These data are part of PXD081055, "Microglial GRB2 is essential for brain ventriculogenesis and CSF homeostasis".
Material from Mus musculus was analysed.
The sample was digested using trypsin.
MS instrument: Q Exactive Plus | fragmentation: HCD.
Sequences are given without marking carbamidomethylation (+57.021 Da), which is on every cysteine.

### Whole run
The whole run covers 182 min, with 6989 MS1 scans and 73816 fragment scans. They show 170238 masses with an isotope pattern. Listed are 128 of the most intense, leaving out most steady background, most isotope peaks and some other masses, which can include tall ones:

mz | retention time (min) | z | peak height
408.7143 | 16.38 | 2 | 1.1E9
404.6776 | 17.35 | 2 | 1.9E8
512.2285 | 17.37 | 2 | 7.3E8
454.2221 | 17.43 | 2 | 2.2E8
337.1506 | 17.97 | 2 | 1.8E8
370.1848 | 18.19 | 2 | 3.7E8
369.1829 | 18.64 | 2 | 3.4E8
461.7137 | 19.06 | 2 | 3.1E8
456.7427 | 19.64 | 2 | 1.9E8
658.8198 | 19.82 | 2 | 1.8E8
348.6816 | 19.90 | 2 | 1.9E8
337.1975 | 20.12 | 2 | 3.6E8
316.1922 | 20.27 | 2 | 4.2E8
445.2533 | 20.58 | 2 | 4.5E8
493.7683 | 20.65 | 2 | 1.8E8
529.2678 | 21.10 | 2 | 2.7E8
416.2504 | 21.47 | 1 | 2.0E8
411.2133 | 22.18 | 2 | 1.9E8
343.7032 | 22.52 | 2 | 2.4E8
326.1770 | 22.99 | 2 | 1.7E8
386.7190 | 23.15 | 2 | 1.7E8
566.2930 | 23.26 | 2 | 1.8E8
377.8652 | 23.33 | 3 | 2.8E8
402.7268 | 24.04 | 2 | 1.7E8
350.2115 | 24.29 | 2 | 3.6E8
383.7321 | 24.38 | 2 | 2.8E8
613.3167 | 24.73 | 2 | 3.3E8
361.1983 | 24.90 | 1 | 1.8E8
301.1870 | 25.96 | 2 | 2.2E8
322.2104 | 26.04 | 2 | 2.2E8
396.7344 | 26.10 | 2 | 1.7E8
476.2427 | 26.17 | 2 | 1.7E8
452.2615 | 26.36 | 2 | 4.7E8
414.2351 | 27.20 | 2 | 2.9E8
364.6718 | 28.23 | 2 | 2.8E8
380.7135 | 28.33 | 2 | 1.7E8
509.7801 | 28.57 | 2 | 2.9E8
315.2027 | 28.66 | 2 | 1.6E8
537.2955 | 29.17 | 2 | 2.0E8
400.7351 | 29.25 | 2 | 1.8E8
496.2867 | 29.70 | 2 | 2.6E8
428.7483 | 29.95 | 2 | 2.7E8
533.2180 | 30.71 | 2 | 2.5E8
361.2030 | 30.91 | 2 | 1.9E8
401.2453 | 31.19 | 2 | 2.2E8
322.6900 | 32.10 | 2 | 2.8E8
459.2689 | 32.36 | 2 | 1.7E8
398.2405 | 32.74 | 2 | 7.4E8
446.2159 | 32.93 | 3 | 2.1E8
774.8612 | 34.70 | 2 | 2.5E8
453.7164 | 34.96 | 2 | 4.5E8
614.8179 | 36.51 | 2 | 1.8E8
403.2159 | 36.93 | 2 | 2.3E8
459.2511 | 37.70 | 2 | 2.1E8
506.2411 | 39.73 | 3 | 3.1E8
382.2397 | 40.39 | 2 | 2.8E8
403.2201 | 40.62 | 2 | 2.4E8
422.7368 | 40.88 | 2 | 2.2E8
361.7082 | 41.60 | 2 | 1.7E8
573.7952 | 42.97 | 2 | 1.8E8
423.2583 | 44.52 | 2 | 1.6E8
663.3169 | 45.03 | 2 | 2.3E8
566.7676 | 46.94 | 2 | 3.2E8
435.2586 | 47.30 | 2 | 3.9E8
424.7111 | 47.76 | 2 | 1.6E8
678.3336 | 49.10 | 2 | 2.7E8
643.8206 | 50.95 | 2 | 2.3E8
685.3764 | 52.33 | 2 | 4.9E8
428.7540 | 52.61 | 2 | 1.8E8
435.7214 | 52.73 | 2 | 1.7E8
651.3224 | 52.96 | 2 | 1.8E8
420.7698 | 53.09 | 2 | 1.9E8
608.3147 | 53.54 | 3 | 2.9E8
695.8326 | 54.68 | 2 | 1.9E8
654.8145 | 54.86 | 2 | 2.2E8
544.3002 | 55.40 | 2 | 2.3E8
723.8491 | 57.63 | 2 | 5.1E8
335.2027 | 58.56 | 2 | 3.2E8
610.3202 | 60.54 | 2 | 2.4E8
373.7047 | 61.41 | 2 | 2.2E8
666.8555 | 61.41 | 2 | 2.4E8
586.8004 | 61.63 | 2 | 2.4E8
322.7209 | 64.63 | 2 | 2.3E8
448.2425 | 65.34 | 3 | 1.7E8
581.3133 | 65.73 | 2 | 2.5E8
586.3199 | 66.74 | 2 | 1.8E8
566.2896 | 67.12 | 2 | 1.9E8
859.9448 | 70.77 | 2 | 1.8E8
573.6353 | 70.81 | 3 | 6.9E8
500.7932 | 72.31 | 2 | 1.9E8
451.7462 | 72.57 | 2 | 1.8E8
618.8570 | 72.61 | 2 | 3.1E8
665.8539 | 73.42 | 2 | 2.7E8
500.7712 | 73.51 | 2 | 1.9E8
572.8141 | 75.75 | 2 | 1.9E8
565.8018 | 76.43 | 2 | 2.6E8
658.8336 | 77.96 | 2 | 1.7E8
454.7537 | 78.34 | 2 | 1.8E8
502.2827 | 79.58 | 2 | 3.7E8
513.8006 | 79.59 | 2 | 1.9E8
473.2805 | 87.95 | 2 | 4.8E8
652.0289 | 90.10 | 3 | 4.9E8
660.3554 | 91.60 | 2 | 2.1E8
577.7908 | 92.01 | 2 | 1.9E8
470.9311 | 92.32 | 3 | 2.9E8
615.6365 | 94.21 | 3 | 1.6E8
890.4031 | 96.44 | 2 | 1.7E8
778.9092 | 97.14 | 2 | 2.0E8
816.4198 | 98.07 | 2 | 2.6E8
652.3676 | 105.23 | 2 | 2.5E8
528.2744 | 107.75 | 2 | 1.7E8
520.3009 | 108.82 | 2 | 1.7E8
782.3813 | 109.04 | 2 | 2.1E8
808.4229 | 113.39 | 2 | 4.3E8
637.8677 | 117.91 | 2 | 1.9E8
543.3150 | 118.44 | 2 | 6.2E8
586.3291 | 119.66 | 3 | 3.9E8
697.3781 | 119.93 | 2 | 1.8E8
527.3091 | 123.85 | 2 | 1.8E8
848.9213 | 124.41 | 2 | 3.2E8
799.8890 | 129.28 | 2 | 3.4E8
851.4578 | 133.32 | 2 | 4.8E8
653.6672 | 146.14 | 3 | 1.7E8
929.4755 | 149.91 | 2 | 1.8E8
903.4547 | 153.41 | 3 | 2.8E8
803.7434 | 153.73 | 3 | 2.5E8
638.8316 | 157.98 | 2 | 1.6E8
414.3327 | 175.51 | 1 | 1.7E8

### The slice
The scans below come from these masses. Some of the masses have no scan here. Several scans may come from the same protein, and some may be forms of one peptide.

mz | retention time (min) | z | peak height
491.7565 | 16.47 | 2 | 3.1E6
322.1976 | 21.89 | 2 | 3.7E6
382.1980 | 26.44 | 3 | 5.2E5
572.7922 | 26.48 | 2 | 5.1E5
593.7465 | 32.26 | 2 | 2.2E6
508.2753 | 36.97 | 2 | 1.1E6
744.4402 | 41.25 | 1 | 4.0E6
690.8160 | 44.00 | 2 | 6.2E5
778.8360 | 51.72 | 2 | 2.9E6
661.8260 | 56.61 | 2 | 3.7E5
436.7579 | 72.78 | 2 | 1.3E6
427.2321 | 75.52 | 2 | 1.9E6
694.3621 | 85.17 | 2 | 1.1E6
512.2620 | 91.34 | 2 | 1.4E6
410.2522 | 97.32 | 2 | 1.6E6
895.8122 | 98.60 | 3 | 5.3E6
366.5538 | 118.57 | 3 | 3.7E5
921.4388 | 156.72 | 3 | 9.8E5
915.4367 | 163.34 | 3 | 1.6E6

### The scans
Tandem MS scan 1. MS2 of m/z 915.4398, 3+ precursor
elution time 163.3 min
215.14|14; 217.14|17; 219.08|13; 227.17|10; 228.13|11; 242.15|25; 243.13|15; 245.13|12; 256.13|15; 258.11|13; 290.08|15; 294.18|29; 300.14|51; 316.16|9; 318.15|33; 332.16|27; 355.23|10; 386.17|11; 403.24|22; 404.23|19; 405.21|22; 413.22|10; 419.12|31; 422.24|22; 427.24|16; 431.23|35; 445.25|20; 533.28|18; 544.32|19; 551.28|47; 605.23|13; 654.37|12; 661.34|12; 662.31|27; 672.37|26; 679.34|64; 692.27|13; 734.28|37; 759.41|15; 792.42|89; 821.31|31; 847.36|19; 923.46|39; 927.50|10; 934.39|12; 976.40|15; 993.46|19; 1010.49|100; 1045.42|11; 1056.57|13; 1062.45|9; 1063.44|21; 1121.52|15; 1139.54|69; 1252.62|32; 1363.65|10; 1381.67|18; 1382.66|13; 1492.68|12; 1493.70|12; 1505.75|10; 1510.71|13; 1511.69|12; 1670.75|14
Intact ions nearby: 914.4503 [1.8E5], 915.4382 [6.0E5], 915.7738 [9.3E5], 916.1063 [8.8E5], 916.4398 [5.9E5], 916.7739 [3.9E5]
Best candidate: VSMILQSPAFCEELESMIQEQFK
Assignment confidence: firm
Assigned peaks: 1010.49 -> y8, 792.42 -> y6, 1139.54 -> y9, 679.34 -> y5, 300.14 -> b3-H2O, 551.28 -> y4, 923.46 -> y7, 734.28 -> int. PAFCEE, 431.23 -> b4, 318.15 -> b3, 1252.62 -> y10, 419.12 -> int. CEE, 294.18 -> y2, 662.31 -> y5-NH3, 332.16 -> int. SMI, 672.37 -> b6, 242.15 -> int. LQ, 405.21 -> y3-NH3, 422.24 -> y3, 403.24 -> a4, 445.25 -> int. SMIL, 544.32 -> b5, 1381.67 -> y11, 533.28 -> y4-H2O, 217.14 -> int. MI-CO, 290.08 -> int. CE, 256.13 -> int. SPA, 1121.52 -> y9-H2O, 759.41 -> b7, 243.13 -> int. EL, 1670.75 -> y13, 215.14 -> int. EL-CO, 1510.71 -> y12, 219.08 -> int. SM, 654.37 -> b6-H2O, 1492.68 -> b13, 245.13 -> int. MI, 386.17 -> int. QEQ, 355.23 -> int. ILQ, 227.17 -> int. IL, 1363.65 -> b12, 927.50 -> b9, 413.22 -> b4-H2O, 316.16 -> int. PAF

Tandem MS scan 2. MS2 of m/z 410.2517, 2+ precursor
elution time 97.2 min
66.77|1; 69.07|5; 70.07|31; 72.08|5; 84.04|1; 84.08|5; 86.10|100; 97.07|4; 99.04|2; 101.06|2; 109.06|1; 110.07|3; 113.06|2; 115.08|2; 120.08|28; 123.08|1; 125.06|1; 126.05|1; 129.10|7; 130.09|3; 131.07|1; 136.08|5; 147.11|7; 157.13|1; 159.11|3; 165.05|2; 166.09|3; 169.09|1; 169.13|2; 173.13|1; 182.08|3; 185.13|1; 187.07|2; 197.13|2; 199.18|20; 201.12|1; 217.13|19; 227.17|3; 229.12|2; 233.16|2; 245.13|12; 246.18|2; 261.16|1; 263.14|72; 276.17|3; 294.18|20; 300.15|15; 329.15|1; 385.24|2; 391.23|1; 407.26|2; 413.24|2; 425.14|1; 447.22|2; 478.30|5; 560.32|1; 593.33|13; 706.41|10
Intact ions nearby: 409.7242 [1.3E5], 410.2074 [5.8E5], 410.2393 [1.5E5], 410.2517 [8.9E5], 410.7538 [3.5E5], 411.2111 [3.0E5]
Best candidate: ILDAIFK
Assignment confidence: firm
Assigned peaks: 86.10 -> imm L/I, 120.08 -> imm F, 294.18 -> y2, 199.18 -> a2, 300.15 -> int. LDA, 593.33 -> y5, 706.41 -> y6, 147.11 -> y1, 129.10 -> y1-H2O, 478.30 -> y4, 84.08 -> imm K-NH3, 276.17 -> y2-H2O, 227.17 -> b2, 130.09 -> y1-NH3, 407.26 -> y3, 187.07 -> int. DA, 233.16 -> int. IF-CO, 385.24 -> a4, 447.22 -> int. DAIF, 229.12 -> int. LD, 413.24 -> b4, 201.12 -> int. LD-CO, 185.13 -> int. AI, 261.16 -> int. IF, 157.13 -> int. AI-CO

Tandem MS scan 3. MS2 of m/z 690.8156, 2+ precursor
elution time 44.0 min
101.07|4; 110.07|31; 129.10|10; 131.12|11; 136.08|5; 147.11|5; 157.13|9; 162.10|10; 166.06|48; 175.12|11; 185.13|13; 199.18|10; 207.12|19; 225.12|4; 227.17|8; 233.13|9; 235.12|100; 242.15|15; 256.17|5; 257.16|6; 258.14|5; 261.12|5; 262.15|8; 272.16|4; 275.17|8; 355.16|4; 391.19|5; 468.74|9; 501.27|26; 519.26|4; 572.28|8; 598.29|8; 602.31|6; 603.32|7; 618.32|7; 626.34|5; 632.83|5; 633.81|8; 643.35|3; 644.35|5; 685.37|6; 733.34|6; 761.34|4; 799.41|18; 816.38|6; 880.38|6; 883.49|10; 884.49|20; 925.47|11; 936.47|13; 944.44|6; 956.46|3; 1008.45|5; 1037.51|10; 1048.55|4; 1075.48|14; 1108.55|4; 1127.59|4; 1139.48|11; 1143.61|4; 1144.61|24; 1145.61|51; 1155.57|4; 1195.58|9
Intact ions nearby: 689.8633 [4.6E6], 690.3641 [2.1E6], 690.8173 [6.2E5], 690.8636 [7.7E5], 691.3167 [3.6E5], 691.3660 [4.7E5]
Best candidate: LQMQM[+15.9949]DNLESR
Assignment confidence: good
Assigned peaks: 242.15 -> b2, 1075.48 -> y9-CH4SO, 175.12 -> y1, 1139.48 -> y9, 262.15 -> y2, 618.32 -> y5, 880.38 -> y7, 944.44 -> y8-CH4SO, 733.34 -> y6, 816.38 -> y7-CH4SO, 1008.45 -> y8, 391.19 -> y3, 225.12 -> b2-NH3, 101.07 -> imm Q
Apparently also in the isolation window: PHPYPALTPEQK (2+, m/z 689.36): 147.11 -> y1, 235.12 -> b2, 275.17 -> y2, 501.27 -> y4, 602.31 -> y5, 883.49 -> y8, 1143.61 -> y10

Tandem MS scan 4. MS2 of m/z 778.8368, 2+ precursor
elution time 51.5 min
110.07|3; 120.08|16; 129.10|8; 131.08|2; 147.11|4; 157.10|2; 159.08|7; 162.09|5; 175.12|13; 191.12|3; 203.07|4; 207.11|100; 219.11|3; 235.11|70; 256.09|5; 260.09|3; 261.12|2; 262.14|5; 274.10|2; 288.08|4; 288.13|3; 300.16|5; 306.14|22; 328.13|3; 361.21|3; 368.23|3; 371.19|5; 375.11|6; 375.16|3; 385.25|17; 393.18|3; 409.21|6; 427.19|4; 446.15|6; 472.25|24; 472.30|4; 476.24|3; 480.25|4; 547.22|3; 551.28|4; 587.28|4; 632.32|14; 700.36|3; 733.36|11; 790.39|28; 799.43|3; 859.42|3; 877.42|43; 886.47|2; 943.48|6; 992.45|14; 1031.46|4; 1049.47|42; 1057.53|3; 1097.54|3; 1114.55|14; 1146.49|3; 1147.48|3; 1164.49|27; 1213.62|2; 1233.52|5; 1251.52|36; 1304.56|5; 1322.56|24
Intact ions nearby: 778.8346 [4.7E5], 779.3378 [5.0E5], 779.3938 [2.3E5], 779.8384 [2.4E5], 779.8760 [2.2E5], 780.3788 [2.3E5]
Best candidate: SFASDGDSGTCSPLR
Assignment confidence: firm
Assigned peaks: 207.11 -> a2, 235.11 -> b2, 877.42 -> y8, 1049.47 -> y10, 1251.52 -> y12, 790.39 -> y7, 1164.49 -> y11, 1322.56 -> y13, 306.14 -> b3, 385.25 -> y3, 120.08 -> imm F, 632.32 -> y5, 992.45 -> y9, 175.12 -> y1, 733.36 -> y6, 159.08 -> int. AS, 375.11 -> int. SDGD, 1233.52 -> y12-H2O, 256.09 -> int. ASD-H2O, 1304.56 -> y13-H2O, 203.07 -> int. SD, 1031.46 -> y10-H2O, 288.08 -> int. DGD, 288.13 -> b3-H2O, 260.09 -> int. SDG, 368.23 -> y3-NH3, 191.12 -> int. FA-CO, 547.22 -> b6-H2O, 375.16 -> b4-H2O, 393.18 -> b4, 219.11 -> int. FA, 1146.49 -> y11-H2O, 274.10 -> int. ASD, 131.08 -> int. AS-CO

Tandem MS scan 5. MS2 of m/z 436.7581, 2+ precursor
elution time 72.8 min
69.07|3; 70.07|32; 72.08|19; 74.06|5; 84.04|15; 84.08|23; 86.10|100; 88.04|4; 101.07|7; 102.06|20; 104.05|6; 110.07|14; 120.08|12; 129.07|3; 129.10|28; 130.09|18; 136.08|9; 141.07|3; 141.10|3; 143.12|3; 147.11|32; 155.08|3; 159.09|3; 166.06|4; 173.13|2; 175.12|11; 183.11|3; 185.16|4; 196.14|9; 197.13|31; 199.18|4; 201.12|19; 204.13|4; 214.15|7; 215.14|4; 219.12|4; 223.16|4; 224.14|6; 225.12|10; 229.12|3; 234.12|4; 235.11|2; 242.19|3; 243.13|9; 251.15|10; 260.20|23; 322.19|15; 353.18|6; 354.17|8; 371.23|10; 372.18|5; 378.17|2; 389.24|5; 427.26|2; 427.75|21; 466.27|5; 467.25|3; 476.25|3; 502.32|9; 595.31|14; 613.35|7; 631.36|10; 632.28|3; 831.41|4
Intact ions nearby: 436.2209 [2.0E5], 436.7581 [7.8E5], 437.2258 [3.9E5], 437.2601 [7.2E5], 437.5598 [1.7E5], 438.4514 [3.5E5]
Best candidate: QLELELK
Assignment confidence: good
Other contenders: QLELEIK, speculative
These differ only by I and L, which have the same mass.
Assigned peaks, taking the likeliest candidate: 86.10 -> imm L/I, 147.11 -> y1, 129.10 -> y1-H2O, 260.20 -> y2, 84.08 -> imm K-NH3, 427.75 -> prec-H2O^2, 102.06 -> imm E, 130.09 -> y1-NH3, 84.04 -> imm E-H2O, 595.31 -> b5-H2O, 371.23 -> y3-H2O, 225.12 -> b2-NH3, 631.36 -> y5, 502.32 -> y4, 243.13 -> int. LE, 354.17 -> b3-NH3, 214.15 -> a2, 613.35 -> y5-H2O, 101.07 -> a1, 224.14 -> b2-H2O, 353.18 -> b3-H2O, 389.24 -> y3, 466.27 -> b4-H2O, 372.18 -> int. ELE, 215.14 -> int. LE-CO, 467.25 -> b4-NH3, 242.19 -> y2-H2O

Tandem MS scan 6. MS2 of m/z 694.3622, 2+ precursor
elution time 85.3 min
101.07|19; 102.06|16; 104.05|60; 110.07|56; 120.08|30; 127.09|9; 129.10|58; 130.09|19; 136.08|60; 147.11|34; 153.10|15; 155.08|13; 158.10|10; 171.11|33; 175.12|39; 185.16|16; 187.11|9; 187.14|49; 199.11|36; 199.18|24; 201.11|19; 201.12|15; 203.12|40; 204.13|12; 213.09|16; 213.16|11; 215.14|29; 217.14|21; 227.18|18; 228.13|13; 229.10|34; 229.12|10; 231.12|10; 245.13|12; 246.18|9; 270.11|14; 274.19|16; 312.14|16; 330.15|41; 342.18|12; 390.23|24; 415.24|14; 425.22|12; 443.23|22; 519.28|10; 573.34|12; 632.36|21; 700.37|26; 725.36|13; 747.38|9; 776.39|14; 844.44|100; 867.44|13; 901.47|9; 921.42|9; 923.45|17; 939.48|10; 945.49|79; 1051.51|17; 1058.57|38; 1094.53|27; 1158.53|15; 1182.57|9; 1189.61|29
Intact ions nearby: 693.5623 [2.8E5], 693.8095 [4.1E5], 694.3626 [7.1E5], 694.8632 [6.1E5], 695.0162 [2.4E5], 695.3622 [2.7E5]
Best candidate: TPMITPDLESGVK
Assignment confidence: firm
Assigned peaks: 844.44 -> y8, 945.49 -> y9, 104.05 -> imm M, 129.10 -> y1-H2O, 330.15 -> b3, 1058.57 -> y10, 199.11 -> b2, 147.11 -> y1, 171.11 -> a2, 1189.61 -> y11, 390.23 -> y4, 443.23 -> b4, 632.36 -> y6, 130.09 -> y1-NH3, 102.06 -> imm E, 312.14 -> b3-H2O, 415.24 -> a4, 342.18 -> int. PMI, 425.22 -> b4-H2O, 519.28 -> y5, 747.38 -> y7, 246.18 -> y2

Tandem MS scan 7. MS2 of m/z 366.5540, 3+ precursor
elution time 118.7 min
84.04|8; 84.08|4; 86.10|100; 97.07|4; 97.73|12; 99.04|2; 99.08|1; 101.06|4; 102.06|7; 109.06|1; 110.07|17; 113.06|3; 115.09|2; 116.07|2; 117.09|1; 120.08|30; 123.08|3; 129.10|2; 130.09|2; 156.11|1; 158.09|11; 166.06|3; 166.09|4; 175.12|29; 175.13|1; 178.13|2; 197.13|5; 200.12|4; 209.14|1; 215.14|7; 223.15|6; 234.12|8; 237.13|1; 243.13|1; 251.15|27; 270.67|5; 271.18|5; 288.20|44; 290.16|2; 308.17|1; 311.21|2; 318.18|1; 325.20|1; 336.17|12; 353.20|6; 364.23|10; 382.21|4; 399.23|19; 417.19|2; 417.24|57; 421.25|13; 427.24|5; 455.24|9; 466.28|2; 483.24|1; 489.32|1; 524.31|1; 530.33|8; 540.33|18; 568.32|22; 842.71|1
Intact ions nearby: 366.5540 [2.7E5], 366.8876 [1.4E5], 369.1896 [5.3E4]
Best candidate: LHLGFIEIR
Assignment confidence: firm
Assigned peaks: 86.10 -> imm L/I, 417.24 -> y3, 288.20 -> y2, 120.08 -> imm F, 175.12 -> y1, 251.15 -> b2, 568.32 -> b5, 399.23 -> y3-H2O, 540.33 -> a5, 110.07 -> imm H, 421.25 -> b4, 158.09 -> y1-NH3, 364.23 -> b3, 455.24 -> int. HLGF, 530.33 -> y4, 84.04 -> imm E-H2O, 215.14 -> int. IE-CO, 102.06 -> imm E, 223.15 -> a2, 271.18 -> y2-NH3, 200.12 -> y3-H2O^2, 243.13 -> int. IE, 308.17 -> int. HLG, 318.18 -> int. LGF

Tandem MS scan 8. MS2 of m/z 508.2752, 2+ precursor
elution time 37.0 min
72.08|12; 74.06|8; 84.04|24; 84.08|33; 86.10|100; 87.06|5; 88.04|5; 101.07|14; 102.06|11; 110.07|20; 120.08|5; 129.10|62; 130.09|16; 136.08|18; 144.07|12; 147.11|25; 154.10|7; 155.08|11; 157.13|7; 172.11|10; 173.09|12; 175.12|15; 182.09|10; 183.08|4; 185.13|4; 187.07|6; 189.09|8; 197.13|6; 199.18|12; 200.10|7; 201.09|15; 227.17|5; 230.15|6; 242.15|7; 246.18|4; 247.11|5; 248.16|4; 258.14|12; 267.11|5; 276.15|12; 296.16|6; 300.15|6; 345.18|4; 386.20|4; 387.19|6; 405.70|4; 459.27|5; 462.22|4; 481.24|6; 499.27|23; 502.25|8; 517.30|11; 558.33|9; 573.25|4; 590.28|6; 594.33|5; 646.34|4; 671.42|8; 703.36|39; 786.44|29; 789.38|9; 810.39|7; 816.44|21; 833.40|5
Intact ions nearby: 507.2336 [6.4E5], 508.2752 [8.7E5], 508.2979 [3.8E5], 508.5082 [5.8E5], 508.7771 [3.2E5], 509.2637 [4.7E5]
Best candidate: QALGELQEK
Assignment confidence: firm
Assigned peaks: 86.10 -> imm L/I, 129.10 -> y1-H2O, 703.36 -> y6, 84.08 -> imm K-NH3, 147.11 -> y1, 84.04 -> imm E-H2O, 499.27 -> prec-H2O^2, 816.44 -> y7, 130.09 -> y1-NH3, 101.07 -> a1, 276.15 -> y2, 258.14 -> y2-H2O, 102.06 -> imm E, 517.30 -> y4, 172.11 -> a2, 182.09 -> b2-H2O, 157.13 -> int. AL-CO, 242.15 -> int. LQ, 200.10 -> b2, 187.07 -> int. GE, 481.24 -> b5-H2O, 300.15 -> int. LGE, 387.19 -> y3-NH3, 296.16 -> b3-NH3, 594.33 -> b6-H2O, 386.20 -> y3-H2O, 183.08 -> b2-NH3, 646.34 -> y5, 185.13 -> int. AL
Apparently also in the isolation window: TKDIVNGLR (2+, m/z 508.30): 175.12 -> y1, 230.15 -> b2, 345.18 -> b3, 459.27 -> y4, 558.33 -> y5, 671.42 -> y6, 786.44 -> y7

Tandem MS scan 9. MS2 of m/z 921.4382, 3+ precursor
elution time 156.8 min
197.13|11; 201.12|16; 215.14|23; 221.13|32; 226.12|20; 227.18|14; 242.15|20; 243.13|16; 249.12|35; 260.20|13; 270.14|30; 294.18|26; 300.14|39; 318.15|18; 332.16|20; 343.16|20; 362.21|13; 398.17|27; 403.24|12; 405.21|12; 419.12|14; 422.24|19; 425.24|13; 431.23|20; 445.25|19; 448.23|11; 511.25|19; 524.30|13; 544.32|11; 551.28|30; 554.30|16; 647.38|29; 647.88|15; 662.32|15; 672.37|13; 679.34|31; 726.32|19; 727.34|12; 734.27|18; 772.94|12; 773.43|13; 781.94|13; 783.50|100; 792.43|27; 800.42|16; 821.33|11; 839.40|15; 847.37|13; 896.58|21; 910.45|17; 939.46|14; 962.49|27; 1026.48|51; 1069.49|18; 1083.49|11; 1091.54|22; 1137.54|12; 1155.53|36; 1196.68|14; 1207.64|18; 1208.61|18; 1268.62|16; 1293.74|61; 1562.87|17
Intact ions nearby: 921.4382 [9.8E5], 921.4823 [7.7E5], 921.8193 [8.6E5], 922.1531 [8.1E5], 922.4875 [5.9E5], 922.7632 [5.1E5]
Best candidate: VSMILQSPAFCEELESM[+15.9949]IQEQFK picked at isotope +2
Assignment confidence: firm
Assigned peaks: 1026.48 -> y8, 300.14 -> b3-H2O, 1155.53 -> y9, 679.34 -> y5, 551.28 -> y4, 962.49 -> y8-CH4SO, 792.43 -> y6, 294.18 -> y2, 1091.54 -> y9-CH4SO, 332.16 -> int. SMI, 431.23 -> b4, 422.24 -> y3, 445.25 -> int. SMIL, 318.15 -> b3, 1268.62 -> y10, 662.32 -> y5-NH3, 939.46 -> y7, 419.12 -> int. CEE, 672.37 -> b6, 405.21 -> y3-NH3, 403.24 -> a4, 1137.54 -> y9-H2O, 544.32 -> b5

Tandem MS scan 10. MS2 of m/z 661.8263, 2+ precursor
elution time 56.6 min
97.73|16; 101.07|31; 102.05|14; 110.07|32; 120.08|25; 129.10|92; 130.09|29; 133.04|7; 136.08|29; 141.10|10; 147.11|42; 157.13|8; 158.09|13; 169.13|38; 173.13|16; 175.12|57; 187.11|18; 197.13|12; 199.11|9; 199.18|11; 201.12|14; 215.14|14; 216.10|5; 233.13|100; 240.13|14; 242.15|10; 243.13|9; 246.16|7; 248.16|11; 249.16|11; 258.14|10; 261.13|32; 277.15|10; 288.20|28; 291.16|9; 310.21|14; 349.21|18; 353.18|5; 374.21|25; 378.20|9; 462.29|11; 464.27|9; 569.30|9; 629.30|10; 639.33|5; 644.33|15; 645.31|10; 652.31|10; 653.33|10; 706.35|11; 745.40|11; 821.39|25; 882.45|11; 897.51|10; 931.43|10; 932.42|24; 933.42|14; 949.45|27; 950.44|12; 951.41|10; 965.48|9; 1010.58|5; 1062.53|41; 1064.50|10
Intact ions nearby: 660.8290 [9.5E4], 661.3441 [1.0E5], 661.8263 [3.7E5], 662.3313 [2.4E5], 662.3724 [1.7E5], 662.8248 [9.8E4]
Best candidate: M[+15.9949]ILQDEDITTK
Assignment confidence: firm
Assigned peaks: 233.13 -> a2, 129.10 -> y1-H2O, 147.11 -> y1, 1062.53 -> y9, 261.13 -> b2, 101.07 -> imm Q, 130.09 -> y1-NH3, 949.45 -> y8, 374.21 -> b3, 821.39 -> y7, 932.42 -> y8-NH3, 349.21 -> y3, 310.21 -> b3-CH4SO, 102.05 -> imm E, 197.13 -> b2-CH4SO, 248.16 -> y2, 706.35 -> y6, 462.29 -> y4, 931.43 -> y8-H2O

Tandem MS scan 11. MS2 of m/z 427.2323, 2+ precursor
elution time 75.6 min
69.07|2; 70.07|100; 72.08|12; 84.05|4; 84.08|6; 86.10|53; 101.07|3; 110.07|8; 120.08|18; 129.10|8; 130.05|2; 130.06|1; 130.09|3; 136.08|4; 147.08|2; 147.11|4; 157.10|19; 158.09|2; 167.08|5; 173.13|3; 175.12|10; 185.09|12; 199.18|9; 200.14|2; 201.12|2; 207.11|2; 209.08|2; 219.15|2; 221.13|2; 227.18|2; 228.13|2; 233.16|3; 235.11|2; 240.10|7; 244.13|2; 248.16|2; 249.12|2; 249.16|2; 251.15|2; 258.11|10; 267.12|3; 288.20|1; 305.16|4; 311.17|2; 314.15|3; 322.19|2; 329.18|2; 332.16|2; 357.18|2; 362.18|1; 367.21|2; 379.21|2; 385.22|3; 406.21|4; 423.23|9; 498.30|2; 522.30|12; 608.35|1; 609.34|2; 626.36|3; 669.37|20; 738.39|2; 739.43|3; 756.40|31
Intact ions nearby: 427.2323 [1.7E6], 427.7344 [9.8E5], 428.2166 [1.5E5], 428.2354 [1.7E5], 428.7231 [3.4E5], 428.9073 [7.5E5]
Best candidate: PSFVTFR
Assignment confidence: firm
Assigned peaks: 70.07 -> imm P, 756.40 -> y6, 669.37 -> y5, 157.10 -> a2, 120.08 -> imm F, 185.09 -> b2, 522.30 -> y4, 72.08 -> imm V, 175.12 -> y1, 423.23 -> y3, 167.08 -> b2-H2O, 406.21 -> y3-NH3, 305.16 -> y2-NH3, 314.15 -> b3-H2O, 173.13 -> int. VT-CO, 201.12 -> int. VT, 738.39 -> y6-H2O, 249.12 -> int. TF, 235.11 -> int. SF, 207.11 -> int. SF-CO, 332.16 -> b3, 221.13 -> int. TF-CO, 322.19 -> y2, 158.09 -> y1-NH3

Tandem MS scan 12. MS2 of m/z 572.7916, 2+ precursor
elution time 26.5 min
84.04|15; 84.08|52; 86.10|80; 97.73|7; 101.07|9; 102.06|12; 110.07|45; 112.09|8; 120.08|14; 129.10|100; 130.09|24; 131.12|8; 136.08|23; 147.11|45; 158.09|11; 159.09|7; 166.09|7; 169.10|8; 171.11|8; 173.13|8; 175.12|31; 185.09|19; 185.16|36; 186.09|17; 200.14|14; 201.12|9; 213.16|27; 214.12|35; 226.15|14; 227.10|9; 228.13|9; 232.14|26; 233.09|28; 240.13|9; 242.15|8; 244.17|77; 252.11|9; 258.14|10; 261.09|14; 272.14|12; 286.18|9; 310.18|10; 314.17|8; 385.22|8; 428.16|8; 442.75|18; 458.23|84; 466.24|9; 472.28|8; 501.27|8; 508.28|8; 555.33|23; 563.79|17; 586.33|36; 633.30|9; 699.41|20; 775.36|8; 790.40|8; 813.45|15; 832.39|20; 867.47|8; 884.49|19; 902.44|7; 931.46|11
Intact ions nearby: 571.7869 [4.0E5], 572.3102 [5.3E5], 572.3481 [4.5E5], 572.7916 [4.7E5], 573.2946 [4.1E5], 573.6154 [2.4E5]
Best candidate: EMANLKPEGR
Assignment confidence: firm
Assigned peaks: 458.23 -> y4, 86.10 -> imm L/I, 84.08 -> imm K-NH3, 586.33 -> y5, 175.12 -> y1, 233.09 -> a2, 232.14 -> y2, 699.41 -> y6, 884.49 -> y8, 442.75 -> y8^2, 563.79 -> prec-H2O^2, 813.45 -> y7, 84.04 -> imm E-H2O, 261.09 -> b2, 102.06 -> a1, 158.09 -> y1-NH3, 867.47 -> y8-NH3, 112.09 -> imm R-NH3, 428.16 -> b4-H2O, 508.28 -> y9^2

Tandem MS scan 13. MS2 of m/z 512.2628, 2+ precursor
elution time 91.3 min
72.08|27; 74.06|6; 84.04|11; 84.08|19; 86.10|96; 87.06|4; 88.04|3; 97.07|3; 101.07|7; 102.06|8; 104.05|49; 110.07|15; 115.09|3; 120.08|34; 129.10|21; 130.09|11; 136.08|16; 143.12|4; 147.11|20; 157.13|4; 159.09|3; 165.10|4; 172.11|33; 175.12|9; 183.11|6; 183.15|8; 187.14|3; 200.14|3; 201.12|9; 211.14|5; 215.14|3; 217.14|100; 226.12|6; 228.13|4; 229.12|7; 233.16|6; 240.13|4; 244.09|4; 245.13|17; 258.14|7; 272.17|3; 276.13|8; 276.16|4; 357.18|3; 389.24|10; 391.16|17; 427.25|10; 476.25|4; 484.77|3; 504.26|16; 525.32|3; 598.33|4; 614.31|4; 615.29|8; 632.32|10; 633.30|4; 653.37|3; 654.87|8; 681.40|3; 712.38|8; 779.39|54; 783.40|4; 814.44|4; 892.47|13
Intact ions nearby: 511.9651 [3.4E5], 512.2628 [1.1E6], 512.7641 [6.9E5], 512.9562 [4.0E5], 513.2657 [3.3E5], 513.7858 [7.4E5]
Best candidate: MLFQDLEK
Assignment confidence: firm
Assigned peaks: 217.14 -> a2, 86.10 -> imm L/I, 779.39 -> y6, 104.05 -> imm M, 120.08 -> imm F, 129.10 -> y1-H2O, 147.11 -> y1, 84.08 -> imm K-NH3, 391.16 -> int. FQD, 245.13 -> b2, 504.26 -> y4, 892.47 -> y7, 84.04 -> imm E-H2O, 130.09 -> y1-NH3, 632.32 -> y5, 389.24 -> y3, 201.12 -> int. DL-CO, 102.06 -> imm E, 615.29 -> y5-NH3, 101.07 -> imm Q, 258.14 -> y2-H2O, 229.12 -> int. DL, 244.09 -> int. QD, 614.31 -> y5-H2O, 88.04 -> imm D, 357.18 -> int. QDL

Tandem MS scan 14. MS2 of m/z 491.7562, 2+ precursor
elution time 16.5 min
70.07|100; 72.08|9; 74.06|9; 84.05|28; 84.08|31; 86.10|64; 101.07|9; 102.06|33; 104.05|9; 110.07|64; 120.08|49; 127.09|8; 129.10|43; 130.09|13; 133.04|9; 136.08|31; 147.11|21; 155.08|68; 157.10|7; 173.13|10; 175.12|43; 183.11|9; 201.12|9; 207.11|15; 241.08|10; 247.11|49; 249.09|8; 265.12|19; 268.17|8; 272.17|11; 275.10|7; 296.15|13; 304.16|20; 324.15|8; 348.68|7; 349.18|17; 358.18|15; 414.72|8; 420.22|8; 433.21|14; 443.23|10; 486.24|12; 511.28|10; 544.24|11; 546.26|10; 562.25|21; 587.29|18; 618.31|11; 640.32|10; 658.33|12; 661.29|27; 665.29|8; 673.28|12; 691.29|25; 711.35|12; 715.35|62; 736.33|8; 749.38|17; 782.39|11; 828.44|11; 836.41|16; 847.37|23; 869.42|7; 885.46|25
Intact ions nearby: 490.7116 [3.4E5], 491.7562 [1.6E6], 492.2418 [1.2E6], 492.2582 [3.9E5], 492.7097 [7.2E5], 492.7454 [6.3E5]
Best candidate: LSAAEAQHR
Assignment confidence: good
Assigned peaks: 110.07 -> imm H, 86.10 -> imm L/I, 175.12 -> y1, 102.06 -> imm E, 84.05 -> imm E-H2O, 711.35 -> y6, 782.39 -> y7, 640.32 -> y5, 173.13 -> a2, 511.28 -> y4, 101.07 -> imm Q, 201.12 -> b2, 183.11 -> b2-H2O, 869.42 -> y8
Apparently also in the isolation window: PGIGATHSSR (2+, m/z 491.76): 155.08 -> b2, 268.17 -> b3, 349.18 -> y3, 486.24 -> y4, 587.29 -> y5, 658.33 -> y6, 715.35 -> y7, 828.44 -> y8, 885.46 -> y9

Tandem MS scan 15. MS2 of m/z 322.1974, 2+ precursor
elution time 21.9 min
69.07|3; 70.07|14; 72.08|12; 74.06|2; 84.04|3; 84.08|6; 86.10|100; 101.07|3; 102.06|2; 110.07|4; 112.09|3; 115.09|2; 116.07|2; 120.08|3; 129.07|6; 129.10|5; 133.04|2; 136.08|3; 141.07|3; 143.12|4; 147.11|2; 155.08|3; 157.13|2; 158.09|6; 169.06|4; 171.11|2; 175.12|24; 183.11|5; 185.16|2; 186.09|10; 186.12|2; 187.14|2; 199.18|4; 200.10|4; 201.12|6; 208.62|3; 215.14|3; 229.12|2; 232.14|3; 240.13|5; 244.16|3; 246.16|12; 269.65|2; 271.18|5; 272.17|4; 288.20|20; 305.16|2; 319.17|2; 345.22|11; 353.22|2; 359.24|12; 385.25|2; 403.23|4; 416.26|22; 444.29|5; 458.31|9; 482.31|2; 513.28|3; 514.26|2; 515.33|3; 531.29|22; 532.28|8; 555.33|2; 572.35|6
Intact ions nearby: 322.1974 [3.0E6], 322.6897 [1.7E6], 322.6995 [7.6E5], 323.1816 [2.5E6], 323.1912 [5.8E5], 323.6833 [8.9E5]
Best candidate: AGAVLGR
Assignment confidence: good
Assigned peaks: 86.10 -> imm L/I, 175.12 -> y1, 72.08 -> imm V, 345.22 -> y3, 129.07 -> b2, 572.35 -> y6, 158.09 -> y1-NH3, 444.29 -> y4, 143.12 -> int. AV-CO, 200.10 -> b3, 232.14 -> y2, 515.33 -> y5, 101.07 -> a2, 112.09 -> imm R-NH3, 171.11 -> int. AV, 555.33 -> y6-NH3

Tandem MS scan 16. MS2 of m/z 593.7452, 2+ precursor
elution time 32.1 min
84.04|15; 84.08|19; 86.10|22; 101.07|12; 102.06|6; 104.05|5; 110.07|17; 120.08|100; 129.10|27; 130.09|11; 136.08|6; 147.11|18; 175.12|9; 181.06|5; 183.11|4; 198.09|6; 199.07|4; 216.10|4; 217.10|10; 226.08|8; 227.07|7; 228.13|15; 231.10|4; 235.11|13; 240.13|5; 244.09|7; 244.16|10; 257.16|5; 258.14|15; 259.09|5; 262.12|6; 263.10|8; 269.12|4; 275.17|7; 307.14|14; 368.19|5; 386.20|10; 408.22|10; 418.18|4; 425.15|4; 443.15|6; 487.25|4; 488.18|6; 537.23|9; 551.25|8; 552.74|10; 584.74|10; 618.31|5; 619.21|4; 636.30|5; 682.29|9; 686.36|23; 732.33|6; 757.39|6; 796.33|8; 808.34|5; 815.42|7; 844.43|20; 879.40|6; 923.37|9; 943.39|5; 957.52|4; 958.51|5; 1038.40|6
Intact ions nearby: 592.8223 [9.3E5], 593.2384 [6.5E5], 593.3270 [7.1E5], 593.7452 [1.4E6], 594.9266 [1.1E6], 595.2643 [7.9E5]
Best candidate: QDFNMM[+15.9949]EQK
Assignment confidence: good
Assigned peaks: 120.08 -> imm F, 129.10 -> y1-H2O, 84.08 -> imm K-NH3, 147.11 -> y1, 84.04 -> imm E-H2O, 258.14 -> y2-NH3, 101.07 -> a1, 130.09 -> y1-NH3, 584.74 -> prec-H2O^2, 386.20 -> y3-H2O, 682.29 -> y5, 551.25 -> y4, 226.08 -> b2-H2O, 796.33 -> y6, 275.17 -> y2, 227.07 -> b2-NH3, 244.09 -> b2, 488.18 -> b4-NH3, 102.06 -> imm E, 732.33 -> y6-CH4SO, 879.40 -> y7-CH4SO, 257.16 -> y2-H2O, 104.05 -> imm M, 943.39 -> y7, 487.25 -> y4-CH4SO, 216.10 -> a2, 619.21 -> b5-NH3
Apparently also in the isolation window: AGVISAPQSQAR (2+, m/z 592.82): 175.12 -> y1, 228.13 -> b3, 686.36 -> y6, 757.39 -> y7, 844.43 -> y8

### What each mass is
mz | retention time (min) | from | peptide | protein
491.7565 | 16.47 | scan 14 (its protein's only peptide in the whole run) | LSAAEAQHR | Cd93 (rests on one peptide)
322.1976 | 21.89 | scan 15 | AGAVLGR | Plxna4
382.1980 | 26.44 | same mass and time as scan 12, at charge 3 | EMANLKPEGR | Rab3gap1
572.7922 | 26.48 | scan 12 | EMANLKPEGR | Rab3gap1
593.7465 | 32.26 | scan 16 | QDFNMM[+15.9949]EQK | Add1
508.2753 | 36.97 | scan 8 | QALGELQEK | Flad1
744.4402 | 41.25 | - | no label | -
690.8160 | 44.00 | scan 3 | LQMQM[+15.9949]DNLESR | Plxna4 (or a close relative)
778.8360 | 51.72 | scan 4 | SFASDGDSGTCSPLR | Add1
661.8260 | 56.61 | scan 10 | M[+15.9949]ILQDEDITTK | Plxna4
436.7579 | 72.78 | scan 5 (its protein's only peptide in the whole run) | QLELELK | Rufy3 (or a close relative) (rests on one peptide)
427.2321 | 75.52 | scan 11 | PSFVTFR | Plxna4
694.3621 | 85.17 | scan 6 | TPMITPDLESGVK | Plxna4
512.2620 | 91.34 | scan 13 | MLFQDLEK | Gria1
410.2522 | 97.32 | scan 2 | ILDAIFK | Plxna4
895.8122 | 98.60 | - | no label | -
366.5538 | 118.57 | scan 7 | LHLGFIEIR | Luc7l2
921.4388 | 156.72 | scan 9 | VSMILQSPAFCEELESM[+15.9949]IQEQFK picked at isotope +2 | Add1
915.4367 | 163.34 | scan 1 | VSMILQSPAFCEELESMIQEQFK | Add1

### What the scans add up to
- Scans 1, 4, 9 and 16: 3 peptides of Alpha-adducin (Add1, Q9QYC0). These scans cover residues 47-55, 58-80 and 420-434 of its 735 residues.
- Scans 2, 3, 6, 10, 11 and 15: 6 peptides of Plexin-A4 (Plxna4, Q80UG2). These scans cover residues 37-43, 317-323, 1273-1283, 1531-1537, 1562-1572 and 1637-1649 of its 1893 residues. 1 of the peptides could also come from a close relative.